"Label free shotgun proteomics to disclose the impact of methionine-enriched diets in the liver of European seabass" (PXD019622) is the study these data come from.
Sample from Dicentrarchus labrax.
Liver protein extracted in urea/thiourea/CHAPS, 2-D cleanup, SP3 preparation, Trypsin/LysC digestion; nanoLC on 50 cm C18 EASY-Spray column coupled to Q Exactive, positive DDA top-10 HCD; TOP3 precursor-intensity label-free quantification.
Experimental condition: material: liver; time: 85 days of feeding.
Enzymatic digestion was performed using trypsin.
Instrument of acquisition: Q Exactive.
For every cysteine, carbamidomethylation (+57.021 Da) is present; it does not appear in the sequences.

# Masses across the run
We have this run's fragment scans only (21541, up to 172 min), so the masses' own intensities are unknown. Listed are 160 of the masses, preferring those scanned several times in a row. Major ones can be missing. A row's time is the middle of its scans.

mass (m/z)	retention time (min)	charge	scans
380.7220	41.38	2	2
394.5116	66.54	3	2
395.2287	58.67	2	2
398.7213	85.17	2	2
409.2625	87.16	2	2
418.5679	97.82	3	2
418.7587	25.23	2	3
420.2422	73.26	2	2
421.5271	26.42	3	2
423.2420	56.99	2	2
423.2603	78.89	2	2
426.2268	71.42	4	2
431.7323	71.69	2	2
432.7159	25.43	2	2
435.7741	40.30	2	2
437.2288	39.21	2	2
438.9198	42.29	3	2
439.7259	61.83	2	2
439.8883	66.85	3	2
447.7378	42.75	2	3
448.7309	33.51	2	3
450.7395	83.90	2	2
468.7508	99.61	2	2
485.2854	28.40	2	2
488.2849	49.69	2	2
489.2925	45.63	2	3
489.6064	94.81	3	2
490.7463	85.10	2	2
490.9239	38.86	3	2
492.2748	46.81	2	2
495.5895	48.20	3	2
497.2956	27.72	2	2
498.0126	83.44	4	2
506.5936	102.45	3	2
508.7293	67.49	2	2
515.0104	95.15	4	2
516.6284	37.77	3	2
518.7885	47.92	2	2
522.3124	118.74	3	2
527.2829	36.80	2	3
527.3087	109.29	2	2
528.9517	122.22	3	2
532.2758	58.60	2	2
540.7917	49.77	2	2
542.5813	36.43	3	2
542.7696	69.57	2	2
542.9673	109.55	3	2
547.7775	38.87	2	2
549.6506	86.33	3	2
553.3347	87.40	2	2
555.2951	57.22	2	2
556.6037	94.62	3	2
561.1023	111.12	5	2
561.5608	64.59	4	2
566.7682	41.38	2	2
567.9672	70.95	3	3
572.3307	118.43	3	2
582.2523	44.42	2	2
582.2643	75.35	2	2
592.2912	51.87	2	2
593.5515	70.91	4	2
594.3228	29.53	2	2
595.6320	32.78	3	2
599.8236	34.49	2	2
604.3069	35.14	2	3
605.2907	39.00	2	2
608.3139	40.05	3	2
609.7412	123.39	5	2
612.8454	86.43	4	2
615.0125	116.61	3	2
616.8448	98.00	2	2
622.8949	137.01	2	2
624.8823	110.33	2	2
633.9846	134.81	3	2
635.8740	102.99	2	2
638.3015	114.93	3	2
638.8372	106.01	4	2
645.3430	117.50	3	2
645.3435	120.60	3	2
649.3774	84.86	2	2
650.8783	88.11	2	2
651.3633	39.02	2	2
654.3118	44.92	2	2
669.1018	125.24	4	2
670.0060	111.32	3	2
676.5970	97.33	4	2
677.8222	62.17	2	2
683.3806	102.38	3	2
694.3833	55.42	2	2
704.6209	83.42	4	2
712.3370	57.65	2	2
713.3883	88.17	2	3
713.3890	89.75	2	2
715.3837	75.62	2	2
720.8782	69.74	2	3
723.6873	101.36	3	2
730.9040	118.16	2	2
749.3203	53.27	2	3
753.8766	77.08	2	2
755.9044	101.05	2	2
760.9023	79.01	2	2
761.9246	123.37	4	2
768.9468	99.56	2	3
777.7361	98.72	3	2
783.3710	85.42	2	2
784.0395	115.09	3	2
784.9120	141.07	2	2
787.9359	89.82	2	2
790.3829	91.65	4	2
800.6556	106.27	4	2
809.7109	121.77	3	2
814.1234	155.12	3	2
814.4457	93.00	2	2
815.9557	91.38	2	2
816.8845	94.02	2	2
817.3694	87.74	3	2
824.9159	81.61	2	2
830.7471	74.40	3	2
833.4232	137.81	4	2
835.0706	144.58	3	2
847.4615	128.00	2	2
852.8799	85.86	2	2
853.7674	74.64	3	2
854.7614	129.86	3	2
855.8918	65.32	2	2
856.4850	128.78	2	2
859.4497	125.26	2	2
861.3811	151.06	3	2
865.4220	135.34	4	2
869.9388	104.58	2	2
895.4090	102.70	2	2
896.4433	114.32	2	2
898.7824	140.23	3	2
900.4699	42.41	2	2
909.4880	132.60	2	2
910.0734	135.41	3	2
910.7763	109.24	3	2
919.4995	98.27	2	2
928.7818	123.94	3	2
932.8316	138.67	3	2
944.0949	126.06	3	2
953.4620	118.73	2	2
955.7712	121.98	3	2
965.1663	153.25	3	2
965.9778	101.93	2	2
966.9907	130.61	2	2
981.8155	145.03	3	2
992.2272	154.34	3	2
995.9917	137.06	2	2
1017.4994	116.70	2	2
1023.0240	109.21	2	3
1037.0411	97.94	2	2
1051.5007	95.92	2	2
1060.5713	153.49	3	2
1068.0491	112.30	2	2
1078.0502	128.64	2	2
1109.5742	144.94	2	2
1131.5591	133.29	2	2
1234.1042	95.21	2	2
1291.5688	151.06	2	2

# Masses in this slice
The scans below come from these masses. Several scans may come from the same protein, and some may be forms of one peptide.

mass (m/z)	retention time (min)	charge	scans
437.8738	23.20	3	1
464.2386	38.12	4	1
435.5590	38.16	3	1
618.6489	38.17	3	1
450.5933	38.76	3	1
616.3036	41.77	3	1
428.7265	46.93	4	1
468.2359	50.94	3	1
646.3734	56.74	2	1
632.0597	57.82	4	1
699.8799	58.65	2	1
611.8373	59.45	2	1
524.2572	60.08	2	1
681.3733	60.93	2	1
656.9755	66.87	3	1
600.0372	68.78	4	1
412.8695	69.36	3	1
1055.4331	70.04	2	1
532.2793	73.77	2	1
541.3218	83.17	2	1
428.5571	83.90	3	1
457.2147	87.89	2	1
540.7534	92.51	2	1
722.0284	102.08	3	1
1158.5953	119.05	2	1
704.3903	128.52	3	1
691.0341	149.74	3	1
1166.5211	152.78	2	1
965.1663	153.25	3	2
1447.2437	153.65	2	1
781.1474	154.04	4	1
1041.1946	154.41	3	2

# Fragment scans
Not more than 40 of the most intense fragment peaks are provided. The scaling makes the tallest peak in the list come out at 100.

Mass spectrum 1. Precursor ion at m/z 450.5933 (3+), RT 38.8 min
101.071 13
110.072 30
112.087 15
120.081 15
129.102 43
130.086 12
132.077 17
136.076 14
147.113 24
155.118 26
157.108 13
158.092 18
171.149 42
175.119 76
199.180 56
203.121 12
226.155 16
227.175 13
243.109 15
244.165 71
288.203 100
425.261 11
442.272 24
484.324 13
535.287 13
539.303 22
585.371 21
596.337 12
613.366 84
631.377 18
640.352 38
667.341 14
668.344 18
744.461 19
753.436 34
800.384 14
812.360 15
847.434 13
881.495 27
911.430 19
Peaks accounted for:
immonium Q: 101.071
immonium H: 110.072
immonium R-NH3: 112.087
y1-H2O: 157.108
y1-NH3: 158.092
y1: 175.119
a2: 199.180
b2: 227.175
y2: 288.203
y3: 425.261
y4: 539.303
y5: 640.352
y6: 753.436
y7: 881.495
Peptide candidates:
  LLNQQLTNHIR (medium)
  ILNQQLTNHIR (very low)
These differ only by I and L, which have the same mass.
From: a variant or close relative of Dynamin-2 (dnm2a, A0A8C4EHF6)

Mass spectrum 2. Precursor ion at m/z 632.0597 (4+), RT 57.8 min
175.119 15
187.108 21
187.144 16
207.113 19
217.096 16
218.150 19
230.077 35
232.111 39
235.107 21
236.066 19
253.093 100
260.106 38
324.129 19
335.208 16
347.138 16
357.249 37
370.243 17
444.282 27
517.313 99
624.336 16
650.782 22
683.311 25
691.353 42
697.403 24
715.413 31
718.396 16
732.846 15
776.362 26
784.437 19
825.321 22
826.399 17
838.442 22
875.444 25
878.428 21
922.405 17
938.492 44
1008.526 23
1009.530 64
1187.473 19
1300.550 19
Peaks accounted for:
CVS internal: 347.138
y3: 357.249
b4: 370.243
y4: 444.282
b5: 517.313
y11(2+): 683.311
b7-H2O: 697.403
b7: 715.413
y6: 718.396
y12(2+): 732.846
y13(2+): 776.362
b8: 875.444
y7: 878.428
Peptide candidates:
  KGIAFPTCVSVNNCVCHHSPLK (high)
From: Proliferation-associated 2G4, b (A0A8C4ETN3)

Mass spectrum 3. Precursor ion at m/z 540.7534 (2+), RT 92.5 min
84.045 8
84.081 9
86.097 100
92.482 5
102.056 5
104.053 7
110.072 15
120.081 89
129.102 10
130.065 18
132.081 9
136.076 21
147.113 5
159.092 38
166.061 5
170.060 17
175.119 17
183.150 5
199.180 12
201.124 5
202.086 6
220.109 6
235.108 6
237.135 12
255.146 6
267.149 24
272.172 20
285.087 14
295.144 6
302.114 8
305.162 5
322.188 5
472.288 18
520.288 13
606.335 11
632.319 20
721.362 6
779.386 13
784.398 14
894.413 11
Peaks accounted for:
immonium L/I: 86.097
immonium F: 120.081
immonium W: 159.092
y1: 175.119
SI internal: 201.124
y2-NH3: 255.146
y2: 272.172
b2: 302.114
y4: 472.288
y5: 632.319
y6: 779.386
y7: 894.413
Peptide candidates:
  WDFCSIPR (fairly high)
From: Plasminogen (plg, A0A8C4EPU0)

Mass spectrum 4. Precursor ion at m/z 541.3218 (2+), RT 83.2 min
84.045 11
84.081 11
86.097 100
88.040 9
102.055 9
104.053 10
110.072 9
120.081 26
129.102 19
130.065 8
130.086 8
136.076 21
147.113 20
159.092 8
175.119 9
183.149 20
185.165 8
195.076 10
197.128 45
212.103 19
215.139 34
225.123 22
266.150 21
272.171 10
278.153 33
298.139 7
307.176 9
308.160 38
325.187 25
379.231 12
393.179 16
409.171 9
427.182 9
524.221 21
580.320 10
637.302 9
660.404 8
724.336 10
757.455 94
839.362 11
Peaks accounted for:
immonium L/I: 86.097
y1: 175.119
b2-NH3: 195.076
TL-H2O internal: 197.128
b2: 212.103
TL internal: 215.139
b3-H2O: 307.176
b3-NH3: 308.160
b3: 325.187
y7(2+): 379.231
y6: 660.404
y7: 757.455
Peptide candidates:
  NPLPTLTLGR (fairly high)
From: Serine protease HTRA2, mitochondrial (LOC127355090, A0A8C4H3S8)

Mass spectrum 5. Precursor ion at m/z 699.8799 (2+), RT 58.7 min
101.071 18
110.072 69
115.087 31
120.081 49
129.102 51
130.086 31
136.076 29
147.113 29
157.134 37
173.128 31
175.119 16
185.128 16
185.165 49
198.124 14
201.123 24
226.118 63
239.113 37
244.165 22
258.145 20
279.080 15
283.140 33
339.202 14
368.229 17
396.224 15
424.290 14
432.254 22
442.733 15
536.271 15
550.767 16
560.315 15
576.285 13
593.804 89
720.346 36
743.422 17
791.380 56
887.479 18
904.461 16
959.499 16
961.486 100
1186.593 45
Peaks accounted for:
immonium Q: 101.071
y1: 175.119
a2: 185.165
SGL internal: 258.145
PQG internal: 283.140
IPQ internal: 339.202
IPQG internal: 396.224
y4: 432.254
y10-H2O(2+): 536.271
y5: 560.315
y11(2+): 593.804
y6: 720.346
y7: 791.380
y8: 904.461
y9: 961.486
y11: 1186.593
Peptide candidates:
  VIPQGLACQSGLR (high)
From: Protein scribble homolog (A0A8C4F9Y3)

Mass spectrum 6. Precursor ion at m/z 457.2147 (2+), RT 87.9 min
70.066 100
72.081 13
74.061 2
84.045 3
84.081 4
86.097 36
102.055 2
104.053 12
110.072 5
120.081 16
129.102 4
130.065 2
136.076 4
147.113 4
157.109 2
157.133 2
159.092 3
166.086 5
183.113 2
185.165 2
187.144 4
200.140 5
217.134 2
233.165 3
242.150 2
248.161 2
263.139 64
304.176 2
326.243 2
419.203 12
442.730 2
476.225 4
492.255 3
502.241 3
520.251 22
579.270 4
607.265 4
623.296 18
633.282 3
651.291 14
Peaks accounted for:
immonium P: 70.066
immonium T: 74.061
immonium M: 104.053
immonium F: 120.081
y1: 166.086
y2: 263.139
b2: 304.176
b3: 419.203
a4: 492.255
b4-H2O: 502.241
b4: 520.251
a5: 623.296
b5-H2O: 633.282
b5: 651.291
Peptide candidates:
  RFDTMPF (high)
From: Proliferation-associated 2G4, b (A0A8C4ETN3)

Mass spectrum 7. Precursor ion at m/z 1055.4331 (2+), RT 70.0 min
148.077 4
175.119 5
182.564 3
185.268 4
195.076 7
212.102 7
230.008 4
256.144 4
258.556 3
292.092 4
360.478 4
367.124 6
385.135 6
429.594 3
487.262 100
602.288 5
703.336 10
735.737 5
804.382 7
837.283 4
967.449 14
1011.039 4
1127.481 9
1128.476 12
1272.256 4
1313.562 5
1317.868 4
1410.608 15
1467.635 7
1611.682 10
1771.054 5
Peaks accounted for:
y1: 175.119
b2-NH3: 195.076
b2: 212.102
b4-NH3: 367.124
PDGD internal: 385.135
y4: 487.262
y5: 602.288
y6: 703.336
y7: 804.382
y8: 967.449
y9: 1127.481
y9 M+1: 1128.476
y10: 1313.562
y11: 1410.608
y12: 1467.635
y14: 1611.682
Peptide candidates:
  NPDGDSGGPWCYTTDPNTR (high)
From: Plasminogen (plg, A0A8C4EPU0)

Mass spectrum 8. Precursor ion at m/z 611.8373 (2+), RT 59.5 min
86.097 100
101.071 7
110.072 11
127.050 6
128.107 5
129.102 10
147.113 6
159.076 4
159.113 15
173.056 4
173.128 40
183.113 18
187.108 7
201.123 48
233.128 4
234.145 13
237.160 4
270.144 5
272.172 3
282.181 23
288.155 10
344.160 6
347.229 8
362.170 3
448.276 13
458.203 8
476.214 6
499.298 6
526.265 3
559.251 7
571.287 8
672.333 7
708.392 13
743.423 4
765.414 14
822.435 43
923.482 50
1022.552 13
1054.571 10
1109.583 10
Peaks accounted for:
immonium L/I: 86.097
y1-H2O: 129.102
y1: 147.113
TG internal: 159.076
SV-CO internal: 159.113
a2: 173.128
b2-H2O: 183.113
SV internal: 187.108
b2: 201.123
y2: 234.145
SVT-H2O internal: 270.144
b3-H2O: 282.181
SVT internal: 288.155
PYT-H2O internal: 344.160
y3: 347.229
PYT internal: 362.170
y4: 448.276
y6: 708.392
y7: 765.414
y8: 822.435
y9: 923.482
y10: 1022.552
y11: 1109.583
Peptide candidates:
  ISVTGGPYTISK (high)
From: Retinol dehydrogenase 3 (LOC127378845, A0A8C4HDH0)

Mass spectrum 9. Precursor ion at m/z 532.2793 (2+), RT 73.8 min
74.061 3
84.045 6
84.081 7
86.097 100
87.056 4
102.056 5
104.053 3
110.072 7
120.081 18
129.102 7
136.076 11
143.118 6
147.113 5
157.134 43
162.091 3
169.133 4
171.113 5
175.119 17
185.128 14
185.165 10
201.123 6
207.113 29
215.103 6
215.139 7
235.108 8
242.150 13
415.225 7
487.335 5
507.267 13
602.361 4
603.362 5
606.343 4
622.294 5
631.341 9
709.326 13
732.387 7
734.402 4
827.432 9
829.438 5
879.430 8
Peaks accounted for: -
Peptide candidates: unassigned

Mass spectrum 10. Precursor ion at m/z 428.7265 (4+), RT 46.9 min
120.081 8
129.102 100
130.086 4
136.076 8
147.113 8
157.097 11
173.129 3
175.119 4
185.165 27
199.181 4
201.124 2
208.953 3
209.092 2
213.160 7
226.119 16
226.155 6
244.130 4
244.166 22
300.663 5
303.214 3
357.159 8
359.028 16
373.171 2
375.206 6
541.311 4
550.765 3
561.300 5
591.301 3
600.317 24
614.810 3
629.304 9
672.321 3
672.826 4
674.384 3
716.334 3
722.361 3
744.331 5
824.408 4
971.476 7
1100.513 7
Peaks accounted for:
immonium F: 120.081
a2: 129.102
y1-NH3: 130.086
y1: 147.113
b2: 157.097
VI-CO internal: 185.165
VI internal: 213.160
PQ internal: 226.119
y2-H2O: 226.155
DK internal: 244.130
y2: 244.166
y5(2+): 300.663
PQM internal: 357.159
DKE internal: 373.171
y3: 375.206
y9(2+): 550.765
y5: 600.317
y10(2+): 614.810
y11(2+): 672.321
y11(2+) M+1: 672.826
y7: 824.408
y8: 971.476
y9: 1100.513
Peptide candidates:
  GVIVDKEFSHPQMPK (high)
From: T-complex protein 1 subunit epsilon (A0A8C4HYI5)

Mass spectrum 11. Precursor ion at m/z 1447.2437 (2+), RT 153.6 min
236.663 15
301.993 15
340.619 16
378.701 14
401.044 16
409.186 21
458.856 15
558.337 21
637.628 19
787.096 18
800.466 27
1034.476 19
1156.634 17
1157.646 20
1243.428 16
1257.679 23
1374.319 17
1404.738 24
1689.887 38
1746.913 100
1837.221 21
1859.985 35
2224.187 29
Peaks accounted for:
b3: 409.186
y5: 558.337
y7: 800.466
y10: 1156.634
y10 M+1: 1157.646
y11: 1257.679
y12: 1404.738
y15: 1689.887
y16: 1746.913
y17: 1859.985
Peptide candidates:
  FFNYVSYLIGGEVFTLQDIENGVLR (fairly high)
From: DEP domain-containing protein (zgc:152951, A0A8C4DD34)

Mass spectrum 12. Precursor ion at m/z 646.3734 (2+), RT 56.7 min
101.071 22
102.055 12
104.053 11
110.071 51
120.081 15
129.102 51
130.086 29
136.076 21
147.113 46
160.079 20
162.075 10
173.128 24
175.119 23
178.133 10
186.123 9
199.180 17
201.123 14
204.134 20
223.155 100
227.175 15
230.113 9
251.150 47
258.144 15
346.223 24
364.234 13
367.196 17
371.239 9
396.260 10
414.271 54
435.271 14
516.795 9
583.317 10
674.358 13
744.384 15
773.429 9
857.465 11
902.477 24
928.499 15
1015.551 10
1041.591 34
Peaks accounted for:
immonium Q: 101.071
immonium H: 110.071
y1-H2O: 129.102
y1-NH3: 130.086
y1: 147.113
IS-CO internal: 173.128
y2-H2O: 186.123
II-CO internal: 199.180
IS internal: 201.123
y2: 204.134
a2: 223.155
II internal: 227.175
b2: 251.150
b3-H2O: 346.223
b3: 364.234
y4-H2O: 396.260
y4: 414.271
b4: 435.271
y7: 744.384
y8: 857.465
y9: 928.499
y10: 1041.591
Peptide candidates:
  HIIAISQDPLGK (high)
From: Alpha-galactosidase (gla, A0A8P4GLD5)

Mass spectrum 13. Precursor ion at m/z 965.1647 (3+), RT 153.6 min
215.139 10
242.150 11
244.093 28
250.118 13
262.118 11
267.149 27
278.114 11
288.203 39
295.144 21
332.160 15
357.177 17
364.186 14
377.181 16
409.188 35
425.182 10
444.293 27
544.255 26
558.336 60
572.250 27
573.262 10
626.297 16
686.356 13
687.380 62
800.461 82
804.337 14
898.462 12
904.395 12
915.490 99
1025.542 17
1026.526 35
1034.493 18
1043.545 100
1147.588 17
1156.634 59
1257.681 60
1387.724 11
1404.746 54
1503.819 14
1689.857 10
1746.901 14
The same neutral mass as scan 11, in a different charge state and at about the same time. Recurring here: that scan's b3, y5, y7, y10, y11, y12 and y16.
Peaks accounted for:
TL internal: 215.139
LQ internal: 242.150
QD internal: 244.093
NY-CO internal: 250.118
FN internal: 262.118
a2: 267.149
NY internal: 278.114
y2: 288.203
b2: 295.144
LQD internal: 357.177
SYL internal: 364.186
NYV internal: 377.181
b3: 409.188
FNY internal: 425.182
y4: 444.293
a4: 544.255
y5: 558.336
b4: 572.250
y6: 687.380
y7: 800.461
y8-NH3: 898.462
b7-NH3: 904.395
y8: 915.490
y9-H2O: 1025.542
y9-NH3: 1026.526
b8: 1034.493
y9: 1043.545
b9: 1147.588
y10: 1156.634
y11: 1257.681
y12-NH3: 1387.724
y12: 1404.746
y13: 1503.819
y16: 1746.901
Peptide candidates:
  FFNYVSYLIGGEVFTLQDIENGVLR (high)
From: DEP domain-containing protein (zgc:152951, A0A8C4DD34)

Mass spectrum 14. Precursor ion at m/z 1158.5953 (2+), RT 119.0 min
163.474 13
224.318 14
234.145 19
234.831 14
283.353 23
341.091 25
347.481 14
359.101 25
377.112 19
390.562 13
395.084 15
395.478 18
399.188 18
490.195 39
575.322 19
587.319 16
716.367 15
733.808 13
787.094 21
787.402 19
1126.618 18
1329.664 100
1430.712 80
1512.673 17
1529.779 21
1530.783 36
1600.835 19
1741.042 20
Peaks accounted for:
b3-H2O: 359.101
b3: 377.112
b4: 490.195
b6: 716.367
b7: 787.402
y13: 1329.664
y14: 1430.712
y15: 1529.779
y15 M+1: 1530.783
Peptide candidates:
  ESCLILAVTPANTDLANSDALK (fairly high)
From: Dynamin-2 (dnm2a, A0A8C4EHF6)

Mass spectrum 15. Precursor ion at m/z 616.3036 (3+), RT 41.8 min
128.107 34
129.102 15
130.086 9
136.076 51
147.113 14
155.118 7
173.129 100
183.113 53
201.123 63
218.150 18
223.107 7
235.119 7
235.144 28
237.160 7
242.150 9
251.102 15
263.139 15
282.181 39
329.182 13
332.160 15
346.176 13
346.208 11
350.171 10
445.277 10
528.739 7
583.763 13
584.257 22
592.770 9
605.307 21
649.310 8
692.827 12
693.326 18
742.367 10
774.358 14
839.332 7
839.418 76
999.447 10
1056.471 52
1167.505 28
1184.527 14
Peaks accounted for:
y1-H2O: 129.102
y1-NH3: 130.086
immonium Y: 136.076
y1: 147.113
a2: 173.129
b2-H2O: 183.113
b2: 201.123
y2: 218.150
YS-CO internal: 223.107
PH internal: 235.119
VY-CO internal: 235.144
IQ internal: 242.150
YS internal: 251.102
VY internal: 263.139
b3-H2O: 282.181
y3-NH3: 329.182
VYS-H2O internal: 332.160
y3: 346.208
VYS internal: 350.171
y4: 445.277
y9(2+): 528.739
y10-NH3(2+): 584.257
y10(2+): 592.770
y5: 605.307
y11(2+): 649.310
y12(2+): 692.827
y12(2+) M+1: 693.326
y6: 742.367
y13(2+): 774.358
y7: 839.418
y8: 999.447
y9: 1056.471
y10-NH3: 1167.505
y10: 1184.527
Peptide candidates:
  VTVYSIQGCPHCVQAK (high)
From: DEP domain-containing protein (zgc:152951, A0A8C4DD34)

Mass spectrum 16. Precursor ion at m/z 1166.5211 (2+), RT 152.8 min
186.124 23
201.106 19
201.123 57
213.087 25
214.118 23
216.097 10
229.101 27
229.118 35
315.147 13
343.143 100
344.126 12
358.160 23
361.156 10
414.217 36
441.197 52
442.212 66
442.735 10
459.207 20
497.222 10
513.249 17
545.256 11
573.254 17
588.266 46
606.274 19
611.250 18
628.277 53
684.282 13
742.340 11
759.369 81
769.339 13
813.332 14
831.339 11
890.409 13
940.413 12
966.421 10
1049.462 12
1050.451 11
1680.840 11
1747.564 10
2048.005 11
Peaks accounted for:
b3: 358.160
y5-H2O: 588.266
y5: 606.274
y6: 769.339
Peptide candidates:
  EDLHPSFQEVSFFYSEENK (low)
From: Tyrosine-protein kinase receptor (insrb, A0A8C4FDY4), if the peptide is right

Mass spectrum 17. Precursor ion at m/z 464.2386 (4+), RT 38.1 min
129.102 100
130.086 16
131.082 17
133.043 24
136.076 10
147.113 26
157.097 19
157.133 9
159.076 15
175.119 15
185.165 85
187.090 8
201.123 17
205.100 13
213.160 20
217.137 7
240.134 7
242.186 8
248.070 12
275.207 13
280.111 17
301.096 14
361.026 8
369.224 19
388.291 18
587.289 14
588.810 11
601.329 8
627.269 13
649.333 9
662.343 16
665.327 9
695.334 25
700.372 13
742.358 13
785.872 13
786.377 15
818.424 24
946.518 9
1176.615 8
Peaks accounted for:
y1-H2O: 129.102
y1-NH3: 130.086
immonium C(cam): 133.043
y1: 147.113
a2: 185.165
b2: 213.160
y2: 275.207
y3: 388.291
y10(2+): 588.810
y11(2+): 662.343
y12(2+): 742.358
y13(2+): 785.872
y13(2+) M+1: 786.377
y7: 818.424
y8: 946.518
y10: 1176.615
Peptide candidates:
  VIASCFTEKGEEDLKK (high)
From: Retinol dehydrogenase 3 (LOC127378845, A0A8C4HDH0)

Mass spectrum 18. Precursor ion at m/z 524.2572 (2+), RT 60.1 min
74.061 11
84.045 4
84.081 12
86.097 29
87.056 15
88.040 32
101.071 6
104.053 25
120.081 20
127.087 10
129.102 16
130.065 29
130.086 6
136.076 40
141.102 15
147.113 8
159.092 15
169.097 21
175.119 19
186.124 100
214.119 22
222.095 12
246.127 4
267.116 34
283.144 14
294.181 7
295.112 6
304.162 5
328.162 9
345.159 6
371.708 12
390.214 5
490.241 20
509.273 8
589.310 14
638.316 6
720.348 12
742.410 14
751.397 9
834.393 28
Peaks accounted for:
immonium E-H2O: 84.045
a1: 87.056
immonium M: 104.053
immonium W: 159.092
y1: 175.119
a2: 186.124
b2: 214.119
y2: 304.162
b3: 328.162
VNM internal: 345.159
y3: 490.241
y4: 589.310
y5: 720.348
y6: 834.393
Peptide candidates:
  NVNMVWER (high)
From: Retinol dehydrogenase 3 (LOC127378845, A0A8C4HDH0)

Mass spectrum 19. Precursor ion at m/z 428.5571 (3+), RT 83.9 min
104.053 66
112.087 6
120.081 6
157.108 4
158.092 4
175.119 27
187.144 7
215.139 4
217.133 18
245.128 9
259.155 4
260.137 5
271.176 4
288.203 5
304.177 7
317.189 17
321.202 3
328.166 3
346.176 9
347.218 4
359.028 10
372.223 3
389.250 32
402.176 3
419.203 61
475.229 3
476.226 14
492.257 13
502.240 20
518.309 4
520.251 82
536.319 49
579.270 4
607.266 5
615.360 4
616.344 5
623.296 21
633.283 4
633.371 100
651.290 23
Against scan 6, this peptide measures about 370.23 Da heavier. Recurring here: that scan's b2, b3, b4 and b5. Moved by the same mass: that scan's y1 to 536.319 (y4 here), y2 to 633.371 (y5 here).
Peaks accounted for:
immonium M: 104.053
immonium R-NH3: 112.087
immonium F: 120.081
y1-H2O: 157.108
y1-NH3: 158.092
y1: 175.119
TL-CO internal: 187.144
TL internal: 215.139
PF-CO internal: 217.133
PF internal: 245.128
y2-NH3: 271.176
y2: 288.203
b2: 304.177
y5(2+): 317.189
PFT-H2O internal: 328.166
PFT internal: 346.176
y3-NH3: 372.223
y3: 389.250
b3-NH3: 402.176
b3: 419.203
a4: 492.257
b4-H2O: 502.240
y4-H2O: 518.309
b4: 520.251
y4: 536.319
y5-H2O: 615.360
y5-NH3: 616.344
a5: 623.296
b5-H2O: 633.283
y5: 633.371
b5: 651.290
Peptide candidates:
  RFDTMPFTLR (high)
From: Proliferation-associated 2G4, b (A0A8C4ETN3)

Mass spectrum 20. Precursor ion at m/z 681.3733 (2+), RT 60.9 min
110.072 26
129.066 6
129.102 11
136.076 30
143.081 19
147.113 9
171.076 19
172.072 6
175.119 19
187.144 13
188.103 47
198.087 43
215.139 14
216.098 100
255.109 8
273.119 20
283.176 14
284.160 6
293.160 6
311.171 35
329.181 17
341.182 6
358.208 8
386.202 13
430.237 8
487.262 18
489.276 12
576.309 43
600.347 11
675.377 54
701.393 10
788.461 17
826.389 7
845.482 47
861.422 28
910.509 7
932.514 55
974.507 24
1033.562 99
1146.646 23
Peaks accounted for:
y1: 175.119
TI-CO internal: 187.144
a2: 188.103
b2-H2O: 198.087
TI internal: 215.139
b2: 216.098
b3-H2O: 311.171
b3: 329.181
y4: 489.276
y5: 576.309
y6: 675.377
y7: 788.461
y8: 845.482
y9: 932.514
y10: 1033.562
y11: 1146.646
Peptide candidates:
  NTITSGIVSSVQR (high)
From: Serine protease HTRA2, mitochondrial (LOC127355090, A0A8C4H3S8)
Another precursor seems to contribute: NTGIICTIGPASR [z=2] - b3 273.119, b4 386.202, y4 430.237, y5 487.262, y6 600.347, y7 701.393, y8 861.422, y9 974.507

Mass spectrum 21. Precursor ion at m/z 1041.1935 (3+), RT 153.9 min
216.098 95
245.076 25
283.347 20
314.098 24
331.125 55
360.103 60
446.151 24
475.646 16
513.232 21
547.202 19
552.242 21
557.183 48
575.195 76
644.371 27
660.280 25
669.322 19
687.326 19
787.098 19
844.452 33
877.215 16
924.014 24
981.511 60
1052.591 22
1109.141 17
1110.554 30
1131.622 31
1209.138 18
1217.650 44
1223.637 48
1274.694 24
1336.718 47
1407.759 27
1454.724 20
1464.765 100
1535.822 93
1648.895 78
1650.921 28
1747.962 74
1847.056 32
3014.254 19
Peaks accounted for:
b2: 216.098
DE internal: 245.076
b3-NH3: 314.098
b3: 331.125
DDE internal: 360.103
b4: 446.151
a5: 547.202
b5-H2O: 557.183
b5: 575.195
y5: 644.371
y7: 844.452
y17(2+): 924.014
y8: 981.511
y20(2+): 1052.591
y9: 1110.554
y22(2+): 1131.622
y24-NH3(2+): 1209.138
y24(2+): 1217.650
y10: 1223.637
y11: 1336.718
y12: 1407.759
y14: 1535.822
y15: 1648.895
y16: 1747.962
Peptide candidates:
  SQDDEIGDGTTGVVVLAGALLEHAEQLLDR (high)
From: T-complex protein 1 subunit epsilon (A0A8C4HYI5)

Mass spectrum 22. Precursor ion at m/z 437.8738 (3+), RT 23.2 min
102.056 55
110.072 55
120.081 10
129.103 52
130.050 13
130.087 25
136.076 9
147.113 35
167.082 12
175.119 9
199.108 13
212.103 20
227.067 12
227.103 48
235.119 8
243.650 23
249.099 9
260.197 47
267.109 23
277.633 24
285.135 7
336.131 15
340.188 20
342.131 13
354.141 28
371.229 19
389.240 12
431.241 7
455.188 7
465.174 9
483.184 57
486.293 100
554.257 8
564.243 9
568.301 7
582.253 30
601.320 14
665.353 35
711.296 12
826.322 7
Peaks accounted for:
immonium E: 102.056
immonium H: 110.072
y1-H2O: 129.103
y1-NH3: 130.087
y1: 147.113
PE-CO internal: 199.108
PE internal: 227.103
y4(2+): 243.650
EH-H2O internal: 249.099
y2: 260.197
EH internal: 267.109
b3-H2O: 336.131
PEL internal: 340.188
EDP internal: 342.131
b3: 354.141
y3-H2O: 371.229
y3: 389.240
a4: 455.188
b4-H2O: 465.174
b4: 483.184
y4: 486.293
a5: 554.257
b5-H2O: 564.243
b5: 582.253
y5: 601.320
b6: 711.296
b7: 826.322
Peptide candidates:
  SEHEVEDPELK (high)
From: Proliferation-associated 2G4, b (A0A8C4ETN3)

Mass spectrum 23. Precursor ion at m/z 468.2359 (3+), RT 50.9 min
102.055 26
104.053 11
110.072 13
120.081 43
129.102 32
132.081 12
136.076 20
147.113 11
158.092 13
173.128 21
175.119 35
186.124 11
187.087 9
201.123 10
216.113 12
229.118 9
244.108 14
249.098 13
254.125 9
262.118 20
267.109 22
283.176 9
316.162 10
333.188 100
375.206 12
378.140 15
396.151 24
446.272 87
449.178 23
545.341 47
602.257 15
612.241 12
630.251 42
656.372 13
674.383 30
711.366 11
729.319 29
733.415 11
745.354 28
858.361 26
Peaks accounted for:
a1: 102.055
immonium H: 110.072
immonium Y: 136.076
y1-NH3: 158.092
y1: 175.119
VE-CO internal: 201.123
VE internal: 229.118
b2-H2O: 249.098
b2: 267.109
y3-NH3: 316.162
y3: 333.188
b3-H2O: 378.140
b3: 396.151
y4: 446.272
b4-H2O: 449.178
y5: 545.341
a5: 602.257
b5-H2O: 612.241
b5: 630.251
y6-H2O: 656.372
y6: 674.383
b6: 729.319
b7: 858.361
Peptide candidates:
  EHEAYVEVLGTR (high)
From: Dimethylarginine dimethylaminohydrolase 1 (ddah1, A0A8C4HNV5)

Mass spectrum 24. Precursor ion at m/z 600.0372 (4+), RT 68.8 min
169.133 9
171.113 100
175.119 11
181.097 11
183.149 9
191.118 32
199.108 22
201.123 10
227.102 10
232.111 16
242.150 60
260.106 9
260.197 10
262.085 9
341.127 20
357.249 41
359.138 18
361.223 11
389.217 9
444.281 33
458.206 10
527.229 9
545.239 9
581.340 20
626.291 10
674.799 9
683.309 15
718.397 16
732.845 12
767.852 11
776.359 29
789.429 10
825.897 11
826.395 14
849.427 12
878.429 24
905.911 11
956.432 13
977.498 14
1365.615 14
Against scan 2, this peptide measures about 128.09 Da lighter. The peaks in common include scan 2's y3, y4, y6, y7, y11(2+), y12(2+) and y13(2+). Shifted by that mass: that scan's b4 to 242.150 (b3 here), b5 to 389.217 (b4 here).
Peaks accounted for:
b2: 171.113
PT-H2O internal: 181.097
PT internal: 199.108
CV-CO internal: 232.111
b3: 242.150
CV internal: 260.106
y2: 260.197
TC internal: 262.085
PTC-H2O internal: 341.127
y3: 357.249
PTC internal: 359.138
a4: 361.223
b4: 389.217
y4: 444.281
PTCV internal: 458.206
PTCVS internal: 545.239
y5: 581.340
y10(2+): 626.291
y11-NH3(2+): 674.799
y11(2+): 683.309
y6: 718.397
y12(2+): 732.845
y13-NH3(2+): 767.852
y13(2+): 776.359
y14(2+): 825.897
y14(2+) M+1: 826.395
y7: 878.429
y15(2+): 905.911
y16(2+): 956.432
y8: 977.498
y11: 1365.615
Peptide candidates:
  GIAFPTCVSVNNCVCHHSPLK (high)
From: Proliferation-associated 2G4, b (A0A8C4ETN3)

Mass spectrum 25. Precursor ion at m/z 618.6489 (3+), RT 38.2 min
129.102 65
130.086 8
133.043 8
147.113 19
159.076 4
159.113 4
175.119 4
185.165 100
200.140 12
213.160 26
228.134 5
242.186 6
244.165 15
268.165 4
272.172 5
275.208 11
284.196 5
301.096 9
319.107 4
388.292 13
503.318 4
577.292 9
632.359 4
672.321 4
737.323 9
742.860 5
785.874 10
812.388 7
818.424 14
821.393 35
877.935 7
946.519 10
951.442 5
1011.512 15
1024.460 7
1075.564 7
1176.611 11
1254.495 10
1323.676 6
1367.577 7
The same neutral mass as scan 17, at another charge and at about the same time. Recurring here: scan 17's b2, y1, y2, y3, y7, y8, y10 and y13(2+).
Peaks accounted for:
y1-H2O: 129.102
y1-NH3: 130.086
immonium C(cam): 133.043
y1: 147.113
AS internal: 159.076
a2: 185.165
b2: 213.160
LK internal: 242.186
y2: 275.208
b3: 284.196
ASC-H2O internal: 301.096
ASC internal: 319.107
y3: 388.292
y4: 503.318
y5: 632.359
y13(2+): 785.874
y14-H2O(2+): 812.388
y7: 818.424
y14(2+): 821.393
y15(2+): 877.935
y8: 946.519
y9: 1075.564
y10: 1176.611
y11: 1323.676
Peptide candidates:
  VIASCFTEKGEEDLKK (high)
From: Retinol dehydrogenase 3 (LOC127378845, A0A8C4HDH0)

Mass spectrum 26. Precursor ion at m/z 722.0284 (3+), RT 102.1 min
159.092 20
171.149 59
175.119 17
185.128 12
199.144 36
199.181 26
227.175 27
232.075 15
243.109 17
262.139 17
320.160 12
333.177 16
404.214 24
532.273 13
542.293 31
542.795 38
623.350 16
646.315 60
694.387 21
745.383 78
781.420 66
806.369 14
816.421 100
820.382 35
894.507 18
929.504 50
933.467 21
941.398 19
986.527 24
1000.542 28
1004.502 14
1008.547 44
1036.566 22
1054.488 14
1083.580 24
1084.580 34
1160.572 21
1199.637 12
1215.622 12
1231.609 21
Peaks accounted for:
a2: 171.149
IA internal: 185.128
b2: 199.144
AC internal: 232.075
NQ internal: 243.109
y2: 262.139
VYG internal: 320.160
y3: 333.177
y4: 404.214
y5: 532.273
y6: 646.315
y7: 745.383
y8: 816.421
b9: 820.382
y9: 929.504
b10: 933.467
y10: 1000.542
b11: 1004.502
y11: 1160.572
y12: 1231.609
Peptide candidates:
  VVYGGGASEIACALAVNQAADK (high)
From: T-complex protein 1 subunit epsilon (A0A8C4HYI5)

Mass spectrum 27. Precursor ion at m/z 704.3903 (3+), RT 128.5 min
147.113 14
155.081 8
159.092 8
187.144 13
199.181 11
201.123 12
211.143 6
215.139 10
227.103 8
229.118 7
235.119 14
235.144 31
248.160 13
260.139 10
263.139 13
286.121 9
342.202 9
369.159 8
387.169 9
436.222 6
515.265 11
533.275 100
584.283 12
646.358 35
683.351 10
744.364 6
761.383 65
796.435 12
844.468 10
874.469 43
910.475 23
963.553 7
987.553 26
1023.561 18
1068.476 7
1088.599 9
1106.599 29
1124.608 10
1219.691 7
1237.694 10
Peaks accounted for:
y1: 147.113
PG internal: 155.081
LT-CO internal: 187.144
ID-CO internal: 201.123
LP internal: 211.143
LT internal: 215.139
ID internal: 229.118
PH internal: 235.119
a2: 235.144
y2: 248.160
b2: 263.139
PGM internal: 286.121
LID internal: 342.202
PGMT internal: 387.169
y4: 436.222
y5-H2O: 515.265
y5: 533.275
b5: 584.283
y6: 646.358
b6: 683.351
y7-NH3: 744.364
y7: 761.383
b7: 796.435
y8: 874.469
b8: 910.475
y9: 987.553
b9: 1023.561
y10: 1088.599
b10-H2O: 1106.599
b10: 1124.608
b11-H2O: 1219.691
b11: 1237.694
Peptide candidates:
  VYSPHVLNLTLIDLPGMTK (high)
From: Dynamin-2 (dnm2a, A0A8C4EHF6)

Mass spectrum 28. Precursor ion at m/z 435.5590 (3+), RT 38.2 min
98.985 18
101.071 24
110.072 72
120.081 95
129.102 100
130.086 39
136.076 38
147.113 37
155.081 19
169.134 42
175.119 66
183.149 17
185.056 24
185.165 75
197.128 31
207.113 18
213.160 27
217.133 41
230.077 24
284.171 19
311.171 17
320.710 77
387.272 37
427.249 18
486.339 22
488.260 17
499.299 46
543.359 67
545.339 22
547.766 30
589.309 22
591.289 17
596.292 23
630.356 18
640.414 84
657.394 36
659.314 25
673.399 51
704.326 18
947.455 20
Peaks accounted for:
immonium H: 110.072
immonium F: 120.081
y1-H2O: 129.102
y1-NH3: 130.086
y1: 147.113
a2: 183.149
y2: 284.171
y4: 488.260
y9(2+): 547.766
y5: 589.309
y10(2+): 596.292
PFDKDT internal: 704.326
y8: 947.455
Peptide candidates:
  LPFDKDTGFHK (high)
From: SRA stem-loop interacting RNA binding protein (slirp, A0A8C4DS00)

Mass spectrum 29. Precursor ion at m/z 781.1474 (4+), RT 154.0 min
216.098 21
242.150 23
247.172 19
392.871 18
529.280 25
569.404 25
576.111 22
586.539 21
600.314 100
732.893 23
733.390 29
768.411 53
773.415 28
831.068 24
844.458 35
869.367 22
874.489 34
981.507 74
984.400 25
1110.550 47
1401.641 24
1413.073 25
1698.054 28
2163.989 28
The same neutral mass as scan 21, in a different charge state and at about the same time. The peaks in common include scan 21's b2, y7, y8 and y9.
Peaks accounted for:
b2: 216.098
QL internal: 242.150
y13(2+): 732.893
y13(2+) M+1: 733.390
y14(2+): 768.411
y6: 773.415
y7: 844.458
y16(2+): 874.489
y8: 981.507
y9: 1110.550
Peptide candidates:
  SQDDEIGDGTTGVVVLAGALLEHAEQLLDR (fairly high)
From: T-complex protein 1 subunit epsilon (A0A8C4HYI5)

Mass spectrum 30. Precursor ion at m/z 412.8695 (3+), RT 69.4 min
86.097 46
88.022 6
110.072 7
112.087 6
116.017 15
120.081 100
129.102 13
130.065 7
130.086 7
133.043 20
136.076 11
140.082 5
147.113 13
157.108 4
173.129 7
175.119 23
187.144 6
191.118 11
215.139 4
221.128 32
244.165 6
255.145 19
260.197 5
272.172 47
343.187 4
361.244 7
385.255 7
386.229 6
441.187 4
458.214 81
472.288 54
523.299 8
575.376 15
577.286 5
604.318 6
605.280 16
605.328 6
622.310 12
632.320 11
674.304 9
Against scan 3, the neutral mass is about 156.09 Da heavier. The peaks in common include scan 3's y1, y2, y4 and y5. Moved by the same mass: scan 3's b2 to 458.214 (b3 here).
Peaks accounted for:
immonium L/I: 86.097
immonium R-NH3: 112.087
immonium F: 120.081
immonium C(cam): 133.043
y1-H2O: 157.108
y1: 175.119
y2-NH3: 255.145
y2: 272.172
b2: 343.187
y3: 385.255
b3-NH3: 441.187
b3: 458.214
y4: 472.288
a4: 577.286
b4: 605.280
y5: 632.320
Peptide candidates:
  RWDFCSIPR (high)
From: Plasminogen (plg, A0A8C4EPU0)

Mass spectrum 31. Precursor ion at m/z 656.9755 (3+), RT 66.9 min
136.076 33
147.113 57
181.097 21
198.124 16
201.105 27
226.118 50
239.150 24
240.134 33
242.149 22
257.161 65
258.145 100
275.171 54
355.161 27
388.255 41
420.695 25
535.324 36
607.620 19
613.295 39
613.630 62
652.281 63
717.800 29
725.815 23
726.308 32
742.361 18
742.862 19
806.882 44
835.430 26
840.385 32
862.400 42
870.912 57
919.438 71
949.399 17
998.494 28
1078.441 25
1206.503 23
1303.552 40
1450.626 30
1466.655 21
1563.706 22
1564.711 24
Peaks accounted for:
immonium Y: 136.076
y1: 147.113
PQ-CO internal: 198.124
a2: 201.105
PQ internal: 226.118
LQ internal: 242.149
y2-H2O: 257.161
y2-NH3: 258.145
y2: 275.171
PQE internal: 355.161
y3: 388.255
y4: 535.324
y15(3+): 613.295
y15(3+) M+1: 613.630
b12(2+): 717.800
y12(2+): 742.361
y12(2+) M+1: 742.862
y13(2+): 806.882
y7: 835.430
y14-NH3(2+): 862.400
y14(2+): 870.912
y15(2+): 919.438
y8: 998.494
Peptide candidates:
  MPQEVRDDYGNEFLQK (high)
From: Retinol dehydrogenase 3 (LOC127378845, A0A8C4HDH0)

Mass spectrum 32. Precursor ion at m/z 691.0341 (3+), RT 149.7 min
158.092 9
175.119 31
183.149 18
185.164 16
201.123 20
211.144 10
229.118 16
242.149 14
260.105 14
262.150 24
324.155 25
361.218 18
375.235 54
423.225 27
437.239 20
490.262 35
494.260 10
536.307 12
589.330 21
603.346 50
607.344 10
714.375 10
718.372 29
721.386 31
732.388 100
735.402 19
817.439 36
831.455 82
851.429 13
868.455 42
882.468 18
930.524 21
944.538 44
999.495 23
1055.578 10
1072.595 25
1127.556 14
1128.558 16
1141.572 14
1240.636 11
Peaks accounted for:
y1-NH3: 158.092
y1: 175.119
a2: 183.149
IS internal: 201.123
b2: 211.144
EV internal: 229.118
QL internal: 242.149
MQ internal: 260.105
y2: 262.150
PPE internal: 324.155
y3: 375.235
PPEV internal: 423.225
b4: 437.239
y4: 490.262
PPEVA internal: 494.260
b5: 536.307
b6-H2O: 589.330
y5: 603.346
b6: 607.344
y6-H2O: 714.375
b7: 721.386
y6: 732.388
y7: 831.455
b8-NH3: 851.429
b8: 868.455
y8: 944.538
b9: 999.495
y9-NH3: 1055.578
y9: 1072.595
b10: 1127.556
b10 M+1: 1128.558
b11: 1240.636
Peptide candidates:
  LPPEVANFMQLVELDISR (high)
From: Protein scribble homolog (A0A8C4F9Y3)

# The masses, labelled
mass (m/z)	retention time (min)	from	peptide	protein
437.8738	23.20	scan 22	SEHEVEDPELK	Proliferation-associated 2G4, b (A0A8C4ETN3)
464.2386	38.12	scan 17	VIASCFTEKGEEDLKK	Retinol dehydrogenase 3 (A0A8C4HDH0)
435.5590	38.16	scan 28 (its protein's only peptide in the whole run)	LPFDKDTGFHK	slirp (rests on one peptide)
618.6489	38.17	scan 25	VIASCFTEKGEEDLKK	Retinol dehydrogenase 3 (A0A8C4HDH0)
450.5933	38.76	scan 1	LLNQQLTNHIR (I or L uncertain)	a variant or close relative of dnm2a
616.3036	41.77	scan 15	VTVYSIQGCPHCVQAK	DEP domain-containing protein (A0A8C4DD34)
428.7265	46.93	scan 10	GVIVDKEFSHPQMPK	T-complex protein 1 subunit epsilon (A0A8C4HYI5)
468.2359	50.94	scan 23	EHEAYVEVLGTR	ddah1
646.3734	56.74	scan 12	HIIAISQDPLGK	gla
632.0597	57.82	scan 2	KGIAFPTCVSVNNCVCHHSPLK	Proliferation-associated 2G4, b (A0A8C4ETN3)
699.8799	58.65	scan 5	VIPQGLACQSGLR	Protein scribble homolog (A0A8C4F9Y3)
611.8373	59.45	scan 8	ISVTGGPYTISK	Retinol dehydrogenase 3 (A0A8C4HDH0)
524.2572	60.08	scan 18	NVNMVWER	Retinol dehydrogenase 3 (A0A8C4HDH0)
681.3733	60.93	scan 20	NTITSGIVSSVQR	Serine protease HTRA2, mitochondrial (A0A8C4H3S8)
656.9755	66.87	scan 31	MPQEVRDDYGNEFLQK	Retinol dehydrogenase 3 (A0A8C4HDH0)
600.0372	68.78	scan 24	GIAFPTCVSVNNCVCHHSPLK	Proliferation-associated 2G4, b (A0A8C4ETN3)
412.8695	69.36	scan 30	RWDFCSIPR	plg
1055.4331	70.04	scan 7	NPDGDSGGPWCYTTDPNTR	plg
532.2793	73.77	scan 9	unlabelled	-
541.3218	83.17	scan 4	NPLPTLTLGR	Serine protease HTRA2, mitochondrial (A0A8C4H3S8)
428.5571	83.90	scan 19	RFDTMPFTLR	Proliferation-associated 2G4, b (A0A8C4ETN3)
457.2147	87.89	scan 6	RFDTMPF	Proliferation-associated 2G4, b (A0A8C4ETN3)
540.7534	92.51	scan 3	WDFCSIPR	plg
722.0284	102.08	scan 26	VVYGGGASEIACALAVNQAADK	T-complex protein 1 subunit epsilon (A0A8C4HYI5)
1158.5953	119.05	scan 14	ESCLILAVTPANTDLANSDALK	dnm2a
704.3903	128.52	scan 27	VYSPHVLNLTLIDLPGMTK	dnm2a
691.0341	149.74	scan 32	LPPEVANFMQLVELDISR	Protein scribble homolog (A0A8C4F9Y3)
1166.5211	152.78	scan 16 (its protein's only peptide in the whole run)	EDLHPSFQEVSFFYSEENK (uncertain)	insrb, if the peptide is right (rests on one peptide)
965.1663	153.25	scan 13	FFNYVSYLIGGEVFTLQDIENGVLR	DEP domain-containing protein (A0A8C4DD34)
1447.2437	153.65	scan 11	FFNYVSYLIGGEVFTLQDIENGVLR	DEP domain-containing protein (A0A8C4DD34)
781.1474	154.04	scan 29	SQDDEIGDGTTGVVVLAGALLEHAEQLLDR	T-complex protein 1 subunit epsilon (A0A8C4HYI5)
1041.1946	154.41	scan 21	SQDDEIGDGTTGVVVLAGALLEHAEQLLDR	T-complex protein 1 subunit epsilon (A0A8C4HYI5)

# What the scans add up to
- Scans 1, 14 and 27: 3 peptides of Dynamin-2 (dnm2a, A0A8C4EHF6) or of its close relatives.
- Scans 2, 6, 19, 22 and 24: 5 peptides of Proliferation-associated 2G4, b (A0A8C4ETN3). These scans cover residues 45-66, 242-251 and 315-325 of its 349 residues.
- Scans 3, 7 and 30: 3 peptides of Plasminogen (plg, A0A8C4EPU0). These scans cover residues 154-172 and 253-261 of its 820 residues.
- Scans 4 and 20: 2 peptides of Serine protease HTRA2, mitochondrial (LOC127355090, A0A8C4H3S8). These scans cover residues 223-232 and 253-265 of its 444 residues.
- Scans 5 and 32: 2 peptides of Protein scribble homolog (A0A8C4F9Y3). These scans cover residues 74-91 and 1025-1037 of its 1765 residues.
- Scans 8, 17, 18, 25 and 31: 4 peptides of Retinol dehydrogenase 3 (LOC127378845, A0A8C4HDH0). These scans cover residues 56-71, 169-180 and 222-245 of its 319 residues.
- Scans 10, 21, 26 and 29: 3 peptides of T-complex protein 1 subunit epsilon (A0A8C4HYI5). These scans cover residues 123-152, 253-267 and 444-465 of its 567 residues.
- Scans 11, 13 and 15: 2 peptides of DEP domain-containing protein (zgc:152951, A0A8C4DD34). These scans cover residues 12-27 and 328-352 of its 493 residues.